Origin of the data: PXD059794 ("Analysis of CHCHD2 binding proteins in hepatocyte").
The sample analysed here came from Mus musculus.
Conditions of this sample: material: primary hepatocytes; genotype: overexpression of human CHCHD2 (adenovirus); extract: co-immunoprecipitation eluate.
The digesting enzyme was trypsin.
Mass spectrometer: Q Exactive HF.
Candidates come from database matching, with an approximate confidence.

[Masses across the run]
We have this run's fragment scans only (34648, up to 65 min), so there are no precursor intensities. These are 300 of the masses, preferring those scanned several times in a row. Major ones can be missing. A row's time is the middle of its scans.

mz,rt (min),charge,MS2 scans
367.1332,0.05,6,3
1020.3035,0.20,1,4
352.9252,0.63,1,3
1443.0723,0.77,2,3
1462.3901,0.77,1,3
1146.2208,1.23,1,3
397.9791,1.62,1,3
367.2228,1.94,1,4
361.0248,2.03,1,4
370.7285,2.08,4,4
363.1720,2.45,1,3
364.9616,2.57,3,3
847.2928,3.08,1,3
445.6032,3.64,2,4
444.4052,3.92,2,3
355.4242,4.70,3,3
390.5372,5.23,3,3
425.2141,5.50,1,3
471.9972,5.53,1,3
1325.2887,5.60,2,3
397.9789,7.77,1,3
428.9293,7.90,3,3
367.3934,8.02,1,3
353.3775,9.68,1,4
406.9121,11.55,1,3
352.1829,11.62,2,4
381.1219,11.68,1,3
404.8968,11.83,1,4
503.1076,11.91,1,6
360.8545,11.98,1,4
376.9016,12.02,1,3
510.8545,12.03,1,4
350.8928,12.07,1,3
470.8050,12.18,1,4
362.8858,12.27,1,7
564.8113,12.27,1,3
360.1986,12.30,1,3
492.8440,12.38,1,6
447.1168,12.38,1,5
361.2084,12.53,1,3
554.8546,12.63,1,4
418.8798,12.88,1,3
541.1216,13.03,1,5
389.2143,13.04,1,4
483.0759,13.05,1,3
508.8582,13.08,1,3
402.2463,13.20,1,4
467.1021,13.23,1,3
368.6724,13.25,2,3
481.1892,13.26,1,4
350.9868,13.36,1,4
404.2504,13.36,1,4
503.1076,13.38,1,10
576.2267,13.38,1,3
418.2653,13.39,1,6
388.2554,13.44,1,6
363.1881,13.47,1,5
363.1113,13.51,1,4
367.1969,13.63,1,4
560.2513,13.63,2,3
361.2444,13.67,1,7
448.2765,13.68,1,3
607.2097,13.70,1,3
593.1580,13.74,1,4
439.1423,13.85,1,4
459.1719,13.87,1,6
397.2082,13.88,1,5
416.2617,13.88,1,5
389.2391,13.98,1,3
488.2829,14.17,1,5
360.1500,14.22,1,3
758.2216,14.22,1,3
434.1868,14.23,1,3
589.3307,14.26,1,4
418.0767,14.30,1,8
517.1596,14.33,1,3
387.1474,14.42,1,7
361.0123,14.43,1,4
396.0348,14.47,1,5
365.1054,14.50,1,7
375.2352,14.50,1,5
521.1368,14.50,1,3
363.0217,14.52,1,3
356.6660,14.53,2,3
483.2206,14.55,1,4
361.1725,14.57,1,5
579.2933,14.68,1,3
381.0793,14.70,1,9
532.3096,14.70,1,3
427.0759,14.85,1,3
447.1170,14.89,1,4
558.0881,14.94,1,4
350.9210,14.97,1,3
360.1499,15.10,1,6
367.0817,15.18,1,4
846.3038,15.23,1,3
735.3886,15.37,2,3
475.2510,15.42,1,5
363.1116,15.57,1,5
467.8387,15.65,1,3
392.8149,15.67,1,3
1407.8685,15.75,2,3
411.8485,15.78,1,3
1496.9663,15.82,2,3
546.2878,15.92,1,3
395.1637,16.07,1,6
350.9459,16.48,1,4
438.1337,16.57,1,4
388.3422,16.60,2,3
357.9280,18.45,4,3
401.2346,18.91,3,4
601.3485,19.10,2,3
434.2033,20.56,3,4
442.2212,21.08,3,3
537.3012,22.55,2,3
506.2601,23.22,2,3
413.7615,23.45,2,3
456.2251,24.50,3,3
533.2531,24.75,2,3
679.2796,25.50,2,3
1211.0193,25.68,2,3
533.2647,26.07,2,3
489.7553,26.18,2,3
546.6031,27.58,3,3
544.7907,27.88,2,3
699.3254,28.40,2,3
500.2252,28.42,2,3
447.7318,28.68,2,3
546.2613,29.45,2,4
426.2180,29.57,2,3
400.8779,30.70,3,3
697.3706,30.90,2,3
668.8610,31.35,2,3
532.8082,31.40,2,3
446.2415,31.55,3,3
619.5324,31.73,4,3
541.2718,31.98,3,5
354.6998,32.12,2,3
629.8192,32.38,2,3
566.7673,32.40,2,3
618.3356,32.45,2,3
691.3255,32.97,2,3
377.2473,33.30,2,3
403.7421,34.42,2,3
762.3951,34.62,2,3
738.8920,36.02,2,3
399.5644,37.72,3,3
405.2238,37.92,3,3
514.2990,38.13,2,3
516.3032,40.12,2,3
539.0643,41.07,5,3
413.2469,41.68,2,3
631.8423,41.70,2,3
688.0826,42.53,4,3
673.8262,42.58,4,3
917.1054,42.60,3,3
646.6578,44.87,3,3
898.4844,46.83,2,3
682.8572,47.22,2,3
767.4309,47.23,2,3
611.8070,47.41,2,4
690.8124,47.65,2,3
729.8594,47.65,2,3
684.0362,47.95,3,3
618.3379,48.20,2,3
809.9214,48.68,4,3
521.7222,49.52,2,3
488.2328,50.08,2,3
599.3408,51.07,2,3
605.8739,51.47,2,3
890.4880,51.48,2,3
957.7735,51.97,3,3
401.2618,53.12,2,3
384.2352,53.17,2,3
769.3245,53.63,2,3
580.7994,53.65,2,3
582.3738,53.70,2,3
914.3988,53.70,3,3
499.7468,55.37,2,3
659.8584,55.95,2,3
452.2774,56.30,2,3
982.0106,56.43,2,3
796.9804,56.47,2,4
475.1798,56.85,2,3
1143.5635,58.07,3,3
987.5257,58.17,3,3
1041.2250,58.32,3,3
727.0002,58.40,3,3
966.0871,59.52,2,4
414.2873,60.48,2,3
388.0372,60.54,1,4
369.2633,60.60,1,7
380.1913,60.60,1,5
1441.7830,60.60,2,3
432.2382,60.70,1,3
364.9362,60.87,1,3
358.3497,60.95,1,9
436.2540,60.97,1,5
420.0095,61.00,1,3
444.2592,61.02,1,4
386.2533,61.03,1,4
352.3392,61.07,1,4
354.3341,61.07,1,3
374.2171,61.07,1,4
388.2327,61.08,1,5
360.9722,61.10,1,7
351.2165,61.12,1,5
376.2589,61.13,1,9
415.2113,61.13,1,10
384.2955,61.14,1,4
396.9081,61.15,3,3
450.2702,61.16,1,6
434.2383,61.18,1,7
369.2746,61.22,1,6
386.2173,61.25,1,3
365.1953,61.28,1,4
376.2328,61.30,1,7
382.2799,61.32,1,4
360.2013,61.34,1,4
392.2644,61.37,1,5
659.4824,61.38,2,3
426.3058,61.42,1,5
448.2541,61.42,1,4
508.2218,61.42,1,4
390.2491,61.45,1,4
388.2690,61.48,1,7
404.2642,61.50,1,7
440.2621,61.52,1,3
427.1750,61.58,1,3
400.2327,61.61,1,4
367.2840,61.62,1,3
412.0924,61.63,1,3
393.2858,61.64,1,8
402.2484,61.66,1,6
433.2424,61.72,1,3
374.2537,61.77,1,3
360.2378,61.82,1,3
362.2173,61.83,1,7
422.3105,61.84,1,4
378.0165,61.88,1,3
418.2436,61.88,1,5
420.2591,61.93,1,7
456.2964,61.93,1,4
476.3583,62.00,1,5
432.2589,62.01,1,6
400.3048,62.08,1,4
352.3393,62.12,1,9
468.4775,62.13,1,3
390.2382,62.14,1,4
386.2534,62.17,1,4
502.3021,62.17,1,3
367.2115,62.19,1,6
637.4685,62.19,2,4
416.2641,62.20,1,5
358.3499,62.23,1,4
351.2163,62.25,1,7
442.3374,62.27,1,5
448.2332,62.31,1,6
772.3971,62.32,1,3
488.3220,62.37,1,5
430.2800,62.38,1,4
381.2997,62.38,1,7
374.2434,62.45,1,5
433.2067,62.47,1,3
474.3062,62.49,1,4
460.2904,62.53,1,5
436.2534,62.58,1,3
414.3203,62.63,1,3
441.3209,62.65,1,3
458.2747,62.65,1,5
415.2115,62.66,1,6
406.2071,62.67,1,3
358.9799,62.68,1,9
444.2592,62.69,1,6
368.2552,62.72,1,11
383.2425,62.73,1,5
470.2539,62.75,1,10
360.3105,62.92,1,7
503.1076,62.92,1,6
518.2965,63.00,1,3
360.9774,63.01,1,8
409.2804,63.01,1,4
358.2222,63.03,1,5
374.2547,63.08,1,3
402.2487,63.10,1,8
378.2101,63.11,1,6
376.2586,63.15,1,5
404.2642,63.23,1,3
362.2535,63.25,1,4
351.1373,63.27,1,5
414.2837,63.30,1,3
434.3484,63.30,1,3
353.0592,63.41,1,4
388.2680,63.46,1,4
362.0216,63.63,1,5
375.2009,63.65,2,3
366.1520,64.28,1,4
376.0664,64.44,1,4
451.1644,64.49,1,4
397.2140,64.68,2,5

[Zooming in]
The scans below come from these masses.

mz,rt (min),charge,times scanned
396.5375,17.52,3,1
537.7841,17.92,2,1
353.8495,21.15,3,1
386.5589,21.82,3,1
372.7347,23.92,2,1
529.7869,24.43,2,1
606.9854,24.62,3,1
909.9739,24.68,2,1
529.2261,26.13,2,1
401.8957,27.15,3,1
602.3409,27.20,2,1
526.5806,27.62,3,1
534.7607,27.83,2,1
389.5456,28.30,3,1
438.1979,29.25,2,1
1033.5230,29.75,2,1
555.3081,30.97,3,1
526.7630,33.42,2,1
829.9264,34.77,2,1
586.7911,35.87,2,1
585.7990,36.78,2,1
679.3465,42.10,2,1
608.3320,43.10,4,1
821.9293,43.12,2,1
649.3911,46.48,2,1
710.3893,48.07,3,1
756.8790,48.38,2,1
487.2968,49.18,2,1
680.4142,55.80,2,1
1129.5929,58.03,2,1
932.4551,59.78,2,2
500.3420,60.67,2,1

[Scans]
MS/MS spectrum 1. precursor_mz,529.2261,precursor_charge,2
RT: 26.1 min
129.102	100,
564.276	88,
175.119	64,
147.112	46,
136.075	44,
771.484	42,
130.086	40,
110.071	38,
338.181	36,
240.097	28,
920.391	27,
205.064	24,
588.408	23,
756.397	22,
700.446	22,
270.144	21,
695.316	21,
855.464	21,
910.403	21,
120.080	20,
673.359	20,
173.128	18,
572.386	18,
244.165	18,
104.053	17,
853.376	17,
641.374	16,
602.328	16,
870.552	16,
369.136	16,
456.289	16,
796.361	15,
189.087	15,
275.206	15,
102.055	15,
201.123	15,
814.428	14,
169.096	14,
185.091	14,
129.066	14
Marked peaks:
564.276	y4
175.119	y1
136.075	immonium Y
338.181	y2
205.064	b2
695.316	y5
910.403	y8
104.053	immonium M
853.376	y7
796.361	y6
102.055	immonium E
Best candidate: M[Oxidation]GGTMPEYR, very high, 99%

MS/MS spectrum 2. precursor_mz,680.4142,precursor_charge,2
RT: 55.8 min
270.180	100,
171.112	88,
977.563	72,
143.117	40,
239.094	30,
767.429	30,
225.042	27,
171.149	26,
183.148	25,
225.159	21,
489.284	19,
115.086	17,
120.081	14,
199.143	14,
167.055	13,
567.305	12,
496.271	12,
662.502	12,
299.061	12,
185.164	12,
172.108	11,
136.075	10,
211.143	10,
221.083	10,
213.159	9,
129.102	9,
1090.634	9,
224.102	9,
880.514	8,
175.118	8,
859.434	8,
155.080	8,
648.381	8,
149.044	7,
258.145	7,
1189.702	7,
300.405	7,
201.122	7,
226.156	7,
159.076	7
Marked peaks:
270.180	b3
171.112	b2
977.563	y9
143.117	a2
767.429	y7
171.149	int. VV-CO
183.148	int. LP-CO
489.284	y9^2+
120.081	immonium F
199.143	int. VV
567.305	y5
496.271	y4
185.164	int. VL-CO
211.143	int. LP
213.159	int. VL
129.102	y1-H2O
1090.634	y10
880.514	y8
1189.702	y11
201.122	int. IS
Best candidate: AVVLPISLATTFK, very high, 99%

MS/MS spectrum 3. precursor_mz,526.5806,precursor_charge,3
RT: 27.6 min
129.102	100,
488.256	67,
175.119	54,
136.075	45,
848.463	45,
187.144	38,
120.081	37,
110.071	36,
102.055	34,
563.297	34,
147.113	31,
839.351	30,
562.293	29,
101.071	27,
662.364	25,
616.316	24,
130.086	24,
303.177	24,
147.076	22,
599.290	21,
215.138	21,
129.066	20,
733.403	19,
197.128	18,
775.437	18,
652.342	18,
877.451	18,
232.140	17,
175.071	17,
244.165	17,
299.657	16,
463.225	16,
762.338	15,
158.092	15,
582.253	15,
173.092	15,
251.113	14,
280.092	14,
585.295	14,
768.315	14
Marked peaks:
488.256	y5
175.119	y1
120.081	immonium F
110.071	immonium H
102.055	immonium E
101.071	immonium Q
616.316	y6
303.177	y3
599.290	y6-NH3
232.140	y2
762.338	b6
158.092	y1-NH3
Best candidate: FFHQMAAEQGQAGR, high, 90%

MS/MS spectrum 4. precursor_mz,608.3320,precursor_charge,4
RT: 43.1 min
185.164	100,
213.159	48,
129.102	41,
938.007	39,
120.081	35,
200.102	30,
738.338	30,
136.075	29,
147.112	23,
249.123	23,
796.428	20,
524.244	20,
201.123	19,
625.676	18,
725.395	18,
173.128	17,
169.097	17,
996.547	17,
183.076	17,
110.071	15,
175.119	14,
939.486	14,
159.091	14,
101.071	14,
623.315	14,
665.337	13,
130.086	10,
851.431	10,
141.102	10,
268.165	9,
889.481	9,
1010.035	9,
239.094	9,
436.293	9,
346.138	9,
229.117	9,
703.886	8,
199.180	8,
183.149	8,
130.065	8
Marked peaks:
185.164	a2
213.159	b2
938.007	y17^2+
796.428	y8
625.676	y17^3+
725.395	y7
996.547	y10
110.071	immonium H
159.091	immonium W
101.071	immonium Q
889.481	y16^2+
1010.035	y19^2+
436.293	int. PPLK
Best candidate: LVAQGSPPLKEWQSLAGPHSSKL, high, 90%

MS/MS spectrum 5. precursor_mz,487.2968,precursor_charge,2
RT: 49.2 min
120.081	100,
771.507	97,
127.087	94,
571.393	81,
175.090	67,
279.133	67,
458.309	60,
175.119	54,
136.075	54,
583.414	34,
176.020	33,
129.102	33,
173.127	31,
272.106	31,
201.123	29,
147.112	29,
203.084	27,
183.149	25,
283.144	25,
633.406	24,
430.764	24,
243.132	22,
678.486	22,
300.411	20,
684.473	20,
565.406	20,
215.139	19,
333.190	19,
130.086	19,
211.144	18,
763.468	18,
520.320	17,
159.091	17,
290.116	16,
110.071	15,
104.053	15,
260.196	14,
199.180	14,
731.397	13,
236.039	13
Marked peaks:
771.507	y7
571.393	y5
175.090	a2
458.309	y4
175.119	y1
272.106	b3-H2O
203.084	b2
684.473	y6
290.116	b3
104.053	immonium M
Best candidate: AMSIIALVR, very high, 99%

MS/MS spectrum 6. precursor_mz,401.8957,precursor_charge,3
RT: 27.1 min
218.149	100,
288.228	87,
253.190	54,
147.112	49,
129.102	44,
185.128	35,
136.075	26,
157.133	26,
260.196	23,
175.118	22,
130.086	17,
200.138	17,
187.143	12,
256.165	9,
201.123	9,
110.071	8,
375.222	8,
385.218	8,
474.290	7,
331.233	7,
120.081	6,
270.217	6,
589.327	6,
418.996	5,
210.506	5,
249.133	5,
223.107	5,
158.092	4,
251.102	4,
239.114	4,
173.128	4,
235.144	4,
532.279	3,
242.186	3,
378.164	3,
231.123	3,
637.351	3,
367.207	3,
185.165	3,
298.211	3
Marked peaks:
147.112	y1
129.102	y1-H2O
136.075	immonium Y
260.196	y2
130.086	y1-NH3
110.071	immonium H
375.222	y3
474.290	y4
249.133	b2-NH3
242.186	y2-H2O
378.164	int. YVD
637.351	y5
367.207	b3
Best candidate: KHTLSYVDIK, very high, 99%

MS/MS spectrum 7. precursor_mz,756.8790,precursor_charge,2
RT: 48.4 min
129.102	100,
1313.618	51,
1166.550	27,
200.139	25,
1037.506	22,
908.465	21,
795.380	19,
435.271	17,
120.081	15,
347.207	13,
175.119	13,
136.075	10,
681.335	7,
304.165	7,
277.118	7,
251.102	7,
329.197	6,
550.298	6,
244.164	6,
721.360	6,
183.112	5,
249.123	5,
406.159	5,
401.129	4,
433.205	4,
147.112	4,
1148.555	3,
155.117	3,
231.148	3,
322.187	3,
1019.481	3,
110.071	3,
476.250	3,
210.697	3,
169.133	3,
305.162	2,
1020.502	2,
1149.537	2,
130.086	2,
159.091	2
Marked peaks:
1313.618	y10
1166.550	y9
200.139	b2
1037.506	y8
908.465	y7
795.380	y6
435.271	y3
120.081	immonium F
347.207	b3
175.119	y1
681.335	y5
277.118	int. FE
329.197	b3-H2O
550.298	y4
721.360	y11^2+
183.112	b2-NH3
249.123	int. FE-CO
406.159	int. FEE
322.187	y2
476.250	b4
305.162	y2-NH3
Best candidate: AKFEELNMDLFR, very high, 99%

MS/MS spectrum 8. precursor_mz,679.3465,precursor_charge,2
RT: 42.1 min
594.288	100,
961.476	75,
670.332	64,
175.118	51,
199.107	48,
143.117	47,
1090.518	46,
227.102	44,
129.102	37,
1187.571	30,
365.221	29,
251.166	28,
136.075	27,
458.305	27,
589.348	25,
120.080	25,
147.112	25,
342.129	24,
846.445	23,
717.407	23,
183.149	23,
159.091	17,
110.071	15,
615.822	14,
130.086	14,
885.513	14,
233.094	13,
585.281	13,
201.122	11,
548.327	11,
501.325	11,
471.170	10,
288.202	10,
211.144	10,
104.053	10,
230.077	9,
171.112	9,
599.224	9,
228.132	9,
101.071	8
Marked peaks:
594.288	y10^2+
961.476	y8
670.332	precursor-H2O^2+
175.118	y1
199.107	int. PE-CO
143.117	a2
1090.518	y9
227.102	int. PE
1187.571	y10
458.305	y4
589.348	y5
342.129	int. PED
846.445	y7
717.407	y6
183.149	int. IP-CO
585.281	y10-H2O^2+
471.170	int. PEDE
288.202	y2
211.144	int. IP
104.053	immonium M
171.112	b2
101.071	immonium Q
Best candidate: GIPEDEQMGLLR, high, 90%

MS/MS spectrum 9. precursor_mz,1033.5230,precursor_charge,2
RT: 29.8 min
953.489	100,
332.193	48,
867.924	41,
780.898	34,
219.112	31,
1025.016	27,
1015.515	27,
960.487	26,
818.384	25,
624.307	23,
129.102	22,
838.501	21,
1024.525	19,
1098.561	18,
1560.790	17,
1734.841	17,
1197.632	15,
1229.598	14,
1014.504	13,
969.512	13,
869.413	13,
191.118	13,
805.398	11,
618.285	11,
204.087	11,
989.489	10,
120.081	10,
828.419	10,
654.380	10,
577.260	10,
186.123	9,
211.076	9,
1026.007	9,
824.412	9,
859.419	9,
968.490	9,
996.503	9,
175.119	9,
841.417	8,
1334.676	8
Marked peaks:
332.193	b3
867.924	b16^2+
780.898	y14^2+
219.112	b2
1025.016	precursor-NH3^2+
960.487	b18^2+
1024.525	precursor-H2O^2+
1098.561	y10
1560.790	y14
1734.841	b16
1197.632	y11
869.413	b8
191.118	a2
618.285	y6
989.489	y18-NH3^2+
120.081	immonium F
828.419	y8
186.123	int. GK
824.412	y15^2+
859.419	b16-NH3^2+
968.490	b9
841.417	a8
1334.676	y12
Best candidate: AFLSSPEHVNRPINGN[Deamidated]GKQ, high, 95%

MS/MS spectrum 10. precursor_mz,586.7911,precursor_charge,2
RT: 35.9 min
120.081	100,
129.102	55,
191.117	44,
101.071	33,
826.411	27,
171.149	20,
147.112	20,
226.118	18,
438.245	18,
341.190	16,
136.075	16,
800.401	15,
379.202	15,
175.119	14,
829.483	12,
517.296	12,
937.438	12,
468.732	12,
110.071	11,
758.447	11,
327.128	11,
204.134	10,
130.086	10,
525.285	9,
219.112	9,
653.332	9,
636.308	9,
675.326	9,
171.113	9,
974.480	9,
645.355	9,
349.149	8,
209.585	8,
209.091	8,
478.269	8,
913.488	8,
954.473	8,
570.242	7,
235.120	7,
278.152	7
Marked peaks:
120.081	immonium F
129.102	y1-H2O
191.117	a2
101.071	immonium Q
826.411	y7
147.112	y1
136.075	immonium Y
379.202	y3
937.438	y8-NH3
468.732	y8-H2O^2+
130.086	y1-NH3
219.112	b2
349.149	int. QGY
478.269	y4
954.473	y8
278.152	y2
Best candidate: AFQGYQVTMK, very high, 99%

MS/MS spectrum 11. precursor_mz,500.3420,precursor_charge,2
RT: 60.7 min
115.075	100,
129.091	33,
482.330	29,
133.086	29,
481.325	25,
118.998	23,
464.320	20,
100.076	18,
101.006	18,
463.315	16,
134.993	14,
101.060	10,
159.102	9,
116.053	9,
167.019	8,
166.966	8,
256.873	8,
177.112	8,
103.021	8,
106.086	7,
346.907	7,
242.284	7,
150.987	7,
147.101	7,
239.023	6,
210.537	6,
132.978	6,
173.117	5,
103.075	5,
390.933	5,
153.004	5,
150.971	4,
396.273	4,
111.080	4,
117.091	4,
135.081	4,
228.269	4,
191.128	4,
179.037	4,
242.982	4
Marked peaks: nothing assigned
Best candidate: unidentified

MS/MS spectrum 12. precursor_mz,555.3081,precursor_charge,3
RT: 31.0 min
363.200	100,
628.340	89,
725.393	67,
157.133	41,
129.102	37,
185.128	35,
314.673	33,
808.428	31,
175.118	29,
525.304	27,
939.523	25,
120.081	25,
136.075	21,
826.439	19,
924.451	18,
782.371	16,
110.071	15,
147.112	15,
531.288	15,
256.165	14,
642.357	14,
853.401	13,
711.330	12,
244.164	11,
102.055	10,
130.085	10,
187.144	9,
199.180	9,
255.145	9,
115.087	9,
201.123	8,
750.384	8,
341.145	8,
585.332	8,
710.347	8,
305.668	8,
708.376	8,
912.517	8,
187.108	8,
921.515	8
Marked peaks:
363.200	y7^2+
628.340	y6
725.393	y7
314.673	y6^2+
808.428	b9-H2O
175.118	y1
939.523	b10
826.439	b9
531.288	y5
642.357	b7
201.123	int. SL
585.332	b6
305.668	y6-H2O^2+
921.515	b10-H2O
Best candidate: KGQGLTGPSLPPGTPTR, high, 90%

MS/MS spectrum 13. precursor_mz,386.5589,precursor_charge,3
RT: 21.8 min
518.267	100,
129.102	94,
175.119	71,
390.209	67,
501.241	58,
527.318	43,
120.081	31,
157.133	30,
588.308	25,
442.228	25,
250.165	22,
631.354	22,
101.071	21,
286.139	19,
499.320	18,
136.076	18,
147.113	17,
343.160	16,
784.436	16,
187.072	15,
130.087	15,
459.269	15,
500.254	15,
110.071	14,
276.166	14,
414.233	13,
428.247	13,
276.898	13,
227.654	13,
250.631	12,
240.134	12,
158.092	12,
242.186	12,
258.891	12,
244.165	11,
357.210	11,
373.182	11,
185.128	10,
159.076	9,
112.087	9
Marked peaks:
518.267	y4
175.119	y1
390.209	y3
501.241	y4-NH3
527.318	b5
631.354	y5
101.071	immonium Q
286.139	int. DAV
499.320	a5
784.436	y7-NH3
187.072	int. DA
500.254	y4-H2O
276.166	y2
414.233	int. KDAV
428.247	b4
250.631	y4-H2O^2+
158.092	y1-NH3
242.186	b2
357.210	b3
373.182	y3-NH3
159.076	int. DA-CO
112.087	immonium R-NH3
Best candidate: LKDAVIQNTR, very high, 98%

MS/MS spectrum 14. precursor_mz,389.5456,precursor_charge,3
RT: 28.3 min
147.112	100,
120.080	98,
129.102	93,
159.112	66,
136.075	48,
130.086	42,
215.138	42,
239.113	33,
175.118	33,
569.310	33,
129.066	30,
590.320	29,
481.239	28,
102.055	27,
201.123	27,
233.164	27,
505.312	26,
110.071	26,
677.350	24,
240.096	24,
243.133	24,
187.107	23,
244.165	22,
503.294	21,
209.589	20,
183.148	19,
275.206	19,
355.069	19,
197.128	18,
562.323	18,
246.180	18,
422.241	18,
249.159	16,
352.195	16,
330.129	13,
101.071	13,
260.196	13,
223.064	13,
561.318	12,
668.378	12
Marked peaks:
147.112	y1
120.080	immonium F
129.102	y1-H2O
130.086	y1-NH3
239.113	b2-H2O
569.310	y4
481.239	b4-H2O
102.055	immonium E
505.312	y4-CH4SO
240.096	b2-NH3
275.206	y2
422.241	y3
352.195	b3-H2O
101.071	a1
668.378	y5
Best candidate: QQLEVFM[Oxidation]KK, very high, 99%

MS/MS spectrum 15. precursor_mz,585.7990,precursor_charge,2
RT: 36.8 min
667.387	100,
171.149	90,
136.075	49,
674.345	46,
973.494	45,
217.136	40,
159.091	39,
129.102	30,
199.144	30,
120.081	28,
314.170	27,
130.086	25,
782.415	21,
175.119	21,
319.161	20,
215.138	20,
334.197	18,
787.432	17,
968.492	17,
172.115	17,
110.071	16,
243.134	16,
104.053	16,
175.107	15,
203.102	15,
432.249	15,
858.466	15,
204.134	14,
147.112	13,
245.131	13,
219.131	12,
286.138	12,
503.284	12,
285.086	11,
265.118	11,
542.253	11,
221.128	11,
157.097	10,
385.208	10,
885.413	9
Marked peaks:
667.387	y6
159.091	immonium W
782.415	y7
175.119	y1
334.197	y6^2+
968.492	y8
175.107	a2
203.102	b2
Best candidate: TTWDPVQAPR, high, 90%
Probably mixed in: VVDALGNAIDGK, charge 2, m/z 586.32; its peaks: y1 147.112, b2 199.144, y2 204.134, b3 314.170, y3 319.161, b4 385.208, y5 503.284, y7 674.345, y8 787.432, y9 858.466, y10 973.494

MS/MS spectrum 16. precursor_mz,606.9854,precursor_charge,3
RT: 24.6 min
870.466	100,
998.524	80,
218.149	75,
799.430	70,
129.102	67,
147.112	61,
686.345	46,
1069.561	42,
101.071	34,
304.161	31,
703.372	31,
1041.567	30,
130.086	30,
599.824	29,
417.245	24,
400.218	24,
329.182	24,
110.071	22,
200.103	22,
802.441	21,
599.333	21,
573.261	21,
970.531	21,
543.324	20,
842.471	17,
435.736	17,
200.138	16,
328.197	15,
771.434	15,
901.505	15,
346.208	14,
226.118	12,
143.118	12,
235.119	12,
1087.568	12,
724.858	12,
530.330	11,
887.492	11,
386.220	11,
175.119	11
Marked peaks:
686.345	y6-NH3
101.071	immonium Q
304.161	y2
703.372	y6
110.071	immonium H
802.441	y7
901.505	y8
235.119	b2
175.119	y1
Best candidate: HPQVQEAQVVGVKDER, high, 90%

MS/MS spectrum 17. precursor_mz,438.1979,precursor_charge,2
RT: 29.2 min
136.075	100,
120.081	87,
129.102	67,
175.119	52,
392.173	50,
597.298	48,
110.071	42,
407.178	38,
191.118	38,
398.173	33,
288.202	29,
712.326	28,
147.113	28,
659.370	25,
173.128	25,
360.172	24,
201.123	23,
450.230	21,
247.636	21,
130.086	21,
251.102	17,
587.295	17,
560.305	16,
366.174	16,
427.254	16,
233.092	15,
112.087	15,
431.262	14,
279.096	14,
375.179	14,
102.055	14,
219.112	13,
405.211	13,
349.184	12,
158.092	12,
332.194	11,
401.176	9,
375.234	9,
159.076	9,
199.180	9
Marked peaks:
136.075	immonium Y
120.081	immonium F
175.119	y1
597.298	y5
398.173	a3
712.326	y6
450.230	y4
251.102	a2
112.087	immonium R-NH3
279.096	b2
349.184	y3
158.092	y1-NH3
Best candidate: YDFTSSR, very high, 99%

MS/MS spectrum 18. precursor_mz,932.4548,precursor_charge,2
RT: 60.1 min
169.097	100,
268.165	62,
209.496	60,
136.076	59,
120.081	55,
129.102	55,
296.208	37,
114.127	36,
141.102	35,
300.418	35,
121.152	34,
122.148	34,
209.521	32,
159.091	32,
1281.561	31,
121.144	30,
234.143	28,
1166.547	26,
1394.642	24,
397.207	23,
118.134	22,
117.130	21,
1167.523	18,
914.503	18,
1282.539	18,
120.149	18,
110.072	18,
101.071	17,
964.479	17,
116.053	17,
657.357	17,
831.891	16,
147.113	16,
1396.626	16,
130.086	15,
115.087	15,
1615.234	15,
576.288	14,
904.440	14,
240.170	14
Marked peaks: nothing assigned
Best candidate: none found

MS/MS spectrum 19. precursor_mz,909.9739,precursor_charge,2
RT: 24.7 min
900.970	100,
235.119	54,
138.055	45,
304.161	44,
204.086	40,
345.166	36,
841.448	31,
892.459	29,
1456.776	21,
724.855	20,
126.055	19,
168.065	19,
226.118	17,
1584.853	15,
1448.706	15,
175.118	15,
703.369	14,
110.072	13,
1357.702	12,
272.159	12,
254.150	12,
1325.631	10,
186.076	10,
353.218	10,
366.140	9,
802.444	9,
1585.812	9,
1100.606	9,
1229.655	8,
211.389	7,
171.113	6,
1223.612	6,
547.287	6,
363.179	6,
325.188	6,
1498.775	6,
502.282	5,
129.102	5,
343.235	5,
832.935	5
Same neutral mass as scan 16, in a different charge state and at about the same time. The peaks in common include that scan's b2, y1, y2, y6 and y7.
Marked peaks:
900.970	precursor-H2O^2+
235.119	b2
304.161	y2
345.166	b3-H2O
841.448	y15^2+
1456.776	y13
226.118	int. PQ
1584.853	y14
175.118	y1
703.369	y6
110.072	immonium H
1357.702	y12
802.444	y7
1100.606	y10
1229.655	y11
547.287	y4
363.179	b3
325.188	int. PQV
1498.775	b14-NH3
832.935	y15-NH3^2+
Best candidate: HPQVQEAQVVGVKDER, very high, 99%

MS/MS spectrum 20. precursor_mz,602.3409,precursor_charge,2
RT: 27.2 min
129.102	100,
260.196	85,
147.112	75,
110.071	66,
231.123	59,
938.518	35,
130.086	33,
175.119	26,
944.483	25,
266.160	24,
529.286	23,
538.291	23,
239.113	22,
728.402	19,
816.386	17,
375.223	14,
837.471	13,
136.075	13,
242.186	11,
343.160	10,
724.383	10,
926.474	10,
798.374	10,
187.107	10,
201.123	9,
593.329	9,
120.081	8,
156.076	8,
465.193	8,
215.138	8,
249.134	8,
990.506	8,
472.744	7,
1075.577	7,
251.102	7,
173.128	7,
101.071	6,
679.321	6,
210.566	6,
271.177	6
Same neutral mass as scan 6, at another charge and at about the same time. The peaks in common include scan 6's y1, y2 and y3.
Marked peaks:
129.102	y1-H2O
260.196	y2
147.112	y1
110.071	immonium H
938.518	y8
130.086	y1-NH3
944.483	b8
266.160	b2
529.286	b9^2+
538.291	y9^2+
239.113	int. HT
375.223	y3
837.471	y7
136.075	immonium Y
242.186	y2-H2O
724.383	y6
926.474	b8-H2O
201.123	int. LS
593.329	precursor-H2O^2+
465.193	int. SYVD
215.138	int. TL
249.134	b2-NH3
472.744	b8^2+
1075.577	y9
251.102	int. SY
173.128	int. LS-CO
Best candidate: KHTLSYVDIK, very high, 99%

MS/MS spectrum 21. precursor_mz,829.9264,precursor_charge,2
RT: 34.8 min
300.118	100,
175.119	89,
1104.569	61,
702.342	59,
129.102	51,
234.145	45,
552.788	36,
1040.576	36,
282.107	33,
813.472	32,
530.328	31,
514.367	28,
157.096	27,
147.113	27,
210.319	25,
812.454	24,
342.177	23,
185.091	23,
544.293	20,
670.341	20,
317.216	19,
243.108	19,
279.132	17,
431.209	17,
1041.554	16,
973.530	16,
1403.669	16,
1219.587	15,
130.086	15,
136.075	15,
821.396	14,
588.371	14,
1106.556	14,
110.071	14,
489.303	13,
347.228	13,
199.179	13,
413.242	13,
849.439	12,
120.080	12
Marked peaks:
300.118	int. PSD
1104.569	y11
702.342	y14^2+
129.102	a2
234.145	y2
552.788	y11^2+
1040.576	y11-CH4SO
282.107	int. PSD-H2O
157.096	b2
147.113	y1
670.341	y14-CH4SO^2+
1403.669	y14
1219.587	y12
130.086	y1-NH3
588.371	y6
347.228	y3
849.439	y8
Best candidate: VGVPSDPSANM[Oxidation]GALISK, very high, 99%

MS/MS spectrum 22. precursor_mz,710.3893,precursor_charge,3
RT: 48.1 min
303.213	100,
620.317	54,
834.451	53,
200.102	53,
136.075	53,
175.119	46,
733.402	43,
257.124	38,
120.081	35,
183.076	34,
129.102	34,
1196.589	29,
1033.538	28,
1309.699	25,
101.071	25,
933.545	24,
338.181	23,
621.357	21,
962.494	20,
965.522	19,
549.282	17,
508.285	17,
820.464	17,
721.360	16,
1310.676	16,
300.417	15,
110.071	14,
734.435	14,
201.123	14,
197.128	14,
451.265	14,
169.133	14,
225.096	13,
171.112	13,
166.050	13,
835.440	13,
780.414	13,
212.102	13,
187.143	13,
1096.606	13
Marked peaks:
303.213	y2
620.317	y5
834.451	y7
200.102	b2
136.075	immonium Y
175.119	y1
733.402	y6
257.124	b3
183.076	b2-NH3
1196.589	y10
1033.538	y9
1309.699	y11
101.071	immonium Q
933.545	b9
338.181	int. ISH
962.494	y8
965.522	y17^2+
549.282	y4
820.464	b8
110.071	immonium H
201.123	int. IS
451.265	int. LISH
225.096	int. SH
171.112	int. GL
780.414	y13^2+
1096.606	b10
Best candidate: AQGLISHIIYAQTLAMDKR, very high, 99%

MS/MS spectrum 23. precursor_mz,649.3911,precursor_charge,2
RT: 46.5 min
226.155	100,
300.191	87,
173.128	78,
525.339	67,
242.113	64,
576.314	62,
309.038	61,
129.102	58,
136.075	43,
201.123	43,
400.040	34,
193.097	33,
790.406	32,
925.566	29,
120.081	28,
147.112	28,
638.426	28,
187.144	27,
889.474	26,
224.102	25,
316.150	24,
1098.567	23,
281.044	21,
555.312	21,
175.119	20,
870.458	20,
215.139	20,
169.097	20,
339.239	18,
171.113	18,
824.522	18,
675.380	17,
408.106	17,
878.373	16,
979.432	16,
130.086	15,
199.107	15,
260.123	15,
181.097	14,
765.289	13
Marked peaks:
300.191	y3
525.339	y5
242.113	b3-H2O
925.566	y9
638.426	y6
339.239	int. LPK
824.522	y8
260.123	b3
Best candidate: GTTITSVLPKPAL, very high, 99%

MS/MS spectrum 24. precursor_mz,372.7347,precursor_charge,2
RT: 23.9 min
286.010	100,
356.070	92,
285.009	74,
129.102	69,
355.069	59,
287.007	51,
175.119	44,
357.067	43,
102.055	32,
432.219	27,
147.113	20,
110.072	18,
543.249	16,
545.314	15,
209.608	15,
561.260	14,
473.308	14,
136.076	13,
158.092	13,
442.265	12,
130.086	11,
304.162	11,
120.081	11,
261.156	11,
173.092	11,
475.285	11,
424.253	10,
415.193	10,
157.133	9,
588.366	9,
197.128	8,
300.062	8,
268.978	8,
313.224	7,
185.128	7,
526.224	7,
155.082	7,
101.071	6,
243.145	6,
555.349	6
Marked peaks:
129.102	y1-H2O
102.055	immonium E
147.113	y1
130.086	y1-NH3
261.156	y3
243.145	y3-H2O
Best candidate: KLLEGGK, low, 40% / GVLVQTK, very low, 5%
The evidence is split between these peptides.

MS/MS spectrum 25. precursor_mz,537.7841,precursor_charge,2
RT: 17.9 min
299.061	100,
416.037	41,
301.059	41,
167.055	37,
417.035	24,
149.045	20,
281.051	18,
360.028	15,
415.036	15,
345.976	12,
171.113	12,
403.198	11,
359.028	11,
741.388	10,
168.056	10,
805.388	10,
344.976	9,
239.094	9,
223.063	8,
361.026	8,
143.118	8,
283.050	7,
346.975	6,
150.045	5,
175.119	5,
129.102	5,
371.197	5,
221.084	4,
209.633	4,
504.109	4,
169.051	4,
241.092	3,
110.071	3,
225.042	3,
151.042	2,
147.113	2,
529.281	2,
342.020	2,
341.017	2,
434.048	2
Marked peaks:
171.113	b2
403.198	y6^2+
741.388	y6-CH4SO
805.388	y6
143.118	a2
175.119	y1
371.197	y6-CH4SO^2+
529.281	precursor-NH3^2+
Best candidate: AVVPEM[Oxidation]EKR, high, 90%

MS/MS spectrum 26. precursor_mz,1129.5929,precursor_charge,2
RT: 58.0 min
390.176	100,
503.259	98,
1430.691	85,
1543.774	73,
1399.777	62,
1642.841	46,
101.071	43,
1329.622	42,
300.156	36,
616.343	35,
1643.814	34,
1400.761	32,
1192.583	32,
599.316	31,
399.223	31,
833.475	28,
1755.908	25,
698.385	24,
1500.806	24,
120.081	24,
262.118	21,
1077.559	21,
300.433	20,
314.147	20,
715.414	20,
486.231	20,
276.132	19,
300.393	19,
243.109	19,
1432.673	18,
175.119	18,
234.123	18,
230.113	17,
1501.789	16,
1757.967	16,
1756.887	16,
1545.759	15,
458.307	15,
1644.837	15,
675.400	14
Marked peaks:
390.176	b3
503.259	b4
1430.691	y12
1543.774	y13
1642.841	y14
101.071	immonium Q
1329.622	y11
616.343	b5
1192.583	y10
599.316	b5-NH3
833.475	y7
1755.908	y15
698.385	b6-NH3
120.081	immonium F
262.118	b2
1077.559	y9
715.414	b6
486.231	b4-NH3
276.132	int. FQ
175.119	y1
234.123	a2
458.307	y4
Best candidate: NFQLLVITHDEDFVELLGR, very high, 99%

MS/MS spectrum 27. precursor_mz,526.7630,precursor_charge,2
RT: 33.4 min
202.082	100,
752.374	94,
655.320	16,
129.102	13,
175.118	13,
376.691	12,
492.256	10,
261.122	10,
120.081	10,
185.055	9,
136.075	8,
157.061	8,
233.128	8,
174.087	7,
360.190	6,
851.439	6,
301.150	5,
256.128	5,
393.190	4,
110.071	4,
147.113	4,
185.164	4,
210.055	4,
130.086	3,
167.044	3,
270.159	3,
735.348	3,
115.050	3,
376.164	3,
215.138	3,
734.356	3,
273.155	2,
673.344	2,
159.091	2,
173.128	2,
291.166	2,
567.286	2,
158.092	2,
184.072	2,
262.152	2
Marked peaks:
202.082	b2
752.374	y6
655.320	y5
175.118	y1
376.691	y6^2+
492.256	y4
261.122	int. PY
185.055	b2-NH3
136.075	immonium Y
233.128	int. PY-CO
174.087	a2
360.190	int. VPY
851.439	y7
301.150	b3
393.190	y3
735.348	y6-NH3
376.164	y3-NH3
734.356	y6-H2O
273.155	a3
158.092	y1-NH3
184.072	b2-H2O
262.152	y2
Best candidate: SNVPYVMSR, very high, 99%

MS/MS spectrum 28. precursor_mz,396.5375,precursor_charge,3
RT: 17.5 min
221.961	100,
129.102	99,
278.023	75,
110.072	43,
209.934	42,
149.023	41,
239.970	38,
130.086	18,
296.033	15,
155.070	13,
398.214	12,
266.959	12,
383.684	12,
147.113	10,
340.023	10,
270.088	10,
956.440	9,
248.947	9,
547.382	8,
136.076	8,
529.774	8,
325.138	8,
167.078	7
Marked peaks: nothing assigned
Best candidate: no reliable match

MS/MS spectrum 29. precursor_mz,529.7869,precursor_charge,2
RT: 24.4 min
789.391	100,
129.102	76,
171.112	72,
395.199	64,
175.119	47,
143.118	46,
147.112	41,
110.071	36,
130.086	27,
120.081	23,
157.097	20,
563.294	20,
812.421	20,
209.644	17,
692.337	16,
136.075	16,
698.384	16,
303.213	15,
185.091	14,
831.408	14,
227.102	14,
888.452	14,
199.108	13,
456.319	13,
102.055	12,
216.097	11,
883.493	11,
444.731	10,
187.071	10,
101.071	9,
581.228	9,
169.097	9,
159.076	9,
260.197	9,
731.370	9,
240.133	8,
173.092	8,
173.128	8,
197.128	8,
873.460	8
Compared with scan 25, this peptide measures about 15.99 Da lighter. Recurring here: that scan's b2 and y1. Shifted by that mass, divided by the ion's charge: scan 25's y6 to 789.391, y6^2+ to 395.199.
Marked peaks:
789.391	y6
171.112	b2
395.199	y6^2+
175.119	y1
143.118	a2
563.294	y4
692.337	y5
303.213	y2
227.102	int. PE
888.452	y7
199.108	int. PE-CO
102.055	immonium E
444.731	y7^2+
197.128	int. VP
Best candidate: AVVPEMEKR, very high, 99%

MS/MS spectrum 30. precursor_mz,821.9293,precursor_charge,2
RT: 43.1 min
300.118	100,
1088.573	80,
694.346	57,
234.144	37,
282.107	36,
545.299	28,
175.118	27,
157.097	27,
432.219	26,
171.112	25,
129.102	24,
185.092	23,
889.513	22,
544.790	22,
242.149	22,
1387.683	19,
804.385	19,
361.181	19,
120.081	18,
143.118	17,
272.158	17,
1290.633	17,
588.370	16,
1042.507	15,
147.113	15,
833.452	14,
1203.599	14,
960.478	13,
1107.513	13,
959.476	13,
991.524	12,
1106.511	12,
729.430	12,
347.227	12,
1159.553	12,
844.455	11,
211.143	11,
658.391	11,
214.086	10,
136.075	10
Against scan 21, the neutral mass is about 15.99 Da lighter. Recurring here: that scan's b2, y1, y2, y3 and y6. Moved by the same mass, divided by the ion's charge: that scan's y8 to 833.452, y11 to 1088.573, y11^2+ to 544.790, y12 to 1203.599, y14 to 1387.683.
Marked peaks:
300.118	int. PSD
1088.573	y11
694.346	y14^2+
234.144	y2
282.107	int. PSD-H2O
157.097	b2
129.102	a2
185.092	int. PS
544.790	y11^2+
242.149	int. GAL
1387.683	y14
1290.633	y13
588.370	y6
147.113	y1
833.452	y8
1203.599	y12
991.524	y10
347.227	y3
Best candidate: VGVPSDPSANMGALISK, very high, 99%

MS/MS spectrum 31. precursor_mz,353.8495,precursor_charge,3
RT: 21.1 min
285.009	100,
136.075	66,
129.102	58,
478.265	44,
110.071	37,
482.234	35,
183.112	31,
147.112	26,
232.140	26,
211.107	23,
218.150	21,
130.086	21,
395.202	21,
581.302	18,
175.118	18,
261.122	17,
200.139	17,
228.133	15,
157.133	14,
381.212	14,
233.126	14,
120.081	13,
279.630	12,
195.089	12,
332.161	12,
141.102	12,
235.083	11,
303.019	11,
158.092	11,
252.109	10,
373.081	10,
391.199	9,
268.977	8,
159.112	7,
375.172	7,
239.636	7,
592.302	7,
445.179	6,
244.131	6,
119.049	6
Marked peaks:
136.075	immonium Y
110.071	immonium H
482.234	y4
232.140	y2
211.107	b2-NH3
395.202	y3
581.302	y5
175.118	y1
200.139	a2
228.133	b2
158.092	y1-NH3
Best candidate: NLNHVSYGR, very high, 99%

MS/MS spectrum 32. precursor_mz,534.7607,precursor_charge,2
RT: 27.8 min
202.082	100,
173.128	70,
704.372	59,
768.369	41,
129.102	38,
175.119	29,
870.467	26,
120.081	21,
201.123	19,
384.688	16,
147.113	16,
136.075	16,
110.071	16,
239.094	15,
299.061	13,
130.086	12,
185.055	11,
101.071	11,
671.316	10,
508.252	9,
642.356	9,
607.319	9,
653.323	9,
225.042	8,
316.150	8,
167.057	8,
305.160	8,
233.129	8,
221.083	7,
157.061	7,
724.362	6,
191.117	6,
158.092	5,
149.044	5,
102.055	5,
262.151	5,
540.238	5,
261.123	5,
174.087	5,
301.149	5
Compared with scan 27, this peptide measures about 16.00 Da heavier. The peaks in common include that scan's b2, b3, y1 and y2. Shifted by that mass, divided by the ion's charge: scan 27's y4 to 508.252, y5 to 671.316, y6 to 768.369, y6^2+ to 384.688.
Marked peaks:
202.082	b2
704.372	y6-CH4SO
768.369	y6
175.119	y1
384.688	y6^2+
136.075	immonium Y
185.055	b2-NH3
671.316	y5
508.252	y4
607.319	y5-CH4SO
158.092	y1-NH3
262.151	y2
174.087	a2
301.149	b3
Best candidate: SNVPYVM[Oxidation]SR, very high, 99%

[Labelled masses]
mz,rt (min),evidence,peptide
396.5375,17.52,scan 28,not assigned
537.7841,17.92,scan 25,AVVPEM[Oxidation]EKR
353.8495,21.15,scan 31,NLNHVSYGR
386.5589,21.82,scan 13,LKDAVIQNTR
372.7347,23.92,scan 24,KLLEGGK (only a guess)
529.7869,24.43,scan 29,AVVPEMEKR
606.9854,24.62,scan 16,HPQVQEAQVVGVKDER
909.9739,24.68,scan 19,HPQVQEAQVVGVKDER
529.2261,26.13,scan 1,M[Oxidation]GGTMPEYR
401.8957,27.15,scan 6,KHTLSYVDIK
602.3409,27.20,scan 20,KHTLSYVDIK
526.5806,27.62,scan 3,FFHQMAAEQGQAGR
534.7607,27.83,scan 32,SNVPYVM[Oxidation]SR
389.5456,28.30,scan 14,QQLEVFM[Oxidation]KK
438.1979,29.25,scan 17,YDFTSSR
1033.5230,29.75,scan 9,AFLSSPEHVNRPINGN[Deamidated]GKQ
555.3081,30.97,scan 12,KGQGLTGPSLPPGTPTR
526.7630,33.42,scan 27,SNVPYVMSR
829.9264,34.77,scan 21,VGVPSDPSANM[Oxidation]GALISK
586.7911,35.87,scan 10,AFQGYQVTMK
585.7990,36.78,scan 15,TTWDPVQAPR
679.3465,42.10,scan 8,GIPEDEQMGLLR
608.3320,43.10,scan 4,LVAQGSPPLKEWQSLAGPHSSKL
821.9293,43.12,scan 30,VGVPSDPSANMGALISK
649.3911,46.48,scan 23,GTTITSVLPKPAL
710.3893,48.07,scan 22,AQGLISHIIYAQTLAMDKR
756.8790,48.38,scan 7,AKFEELNMDLFR
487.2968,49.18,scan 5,AMSIIALVR
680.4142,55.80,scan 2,AVVLPISLATTFK
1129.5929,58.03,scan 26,NFQLLVITHDEDFVELLGR
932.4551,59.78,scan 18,not assigned
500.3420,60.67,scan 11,not assigned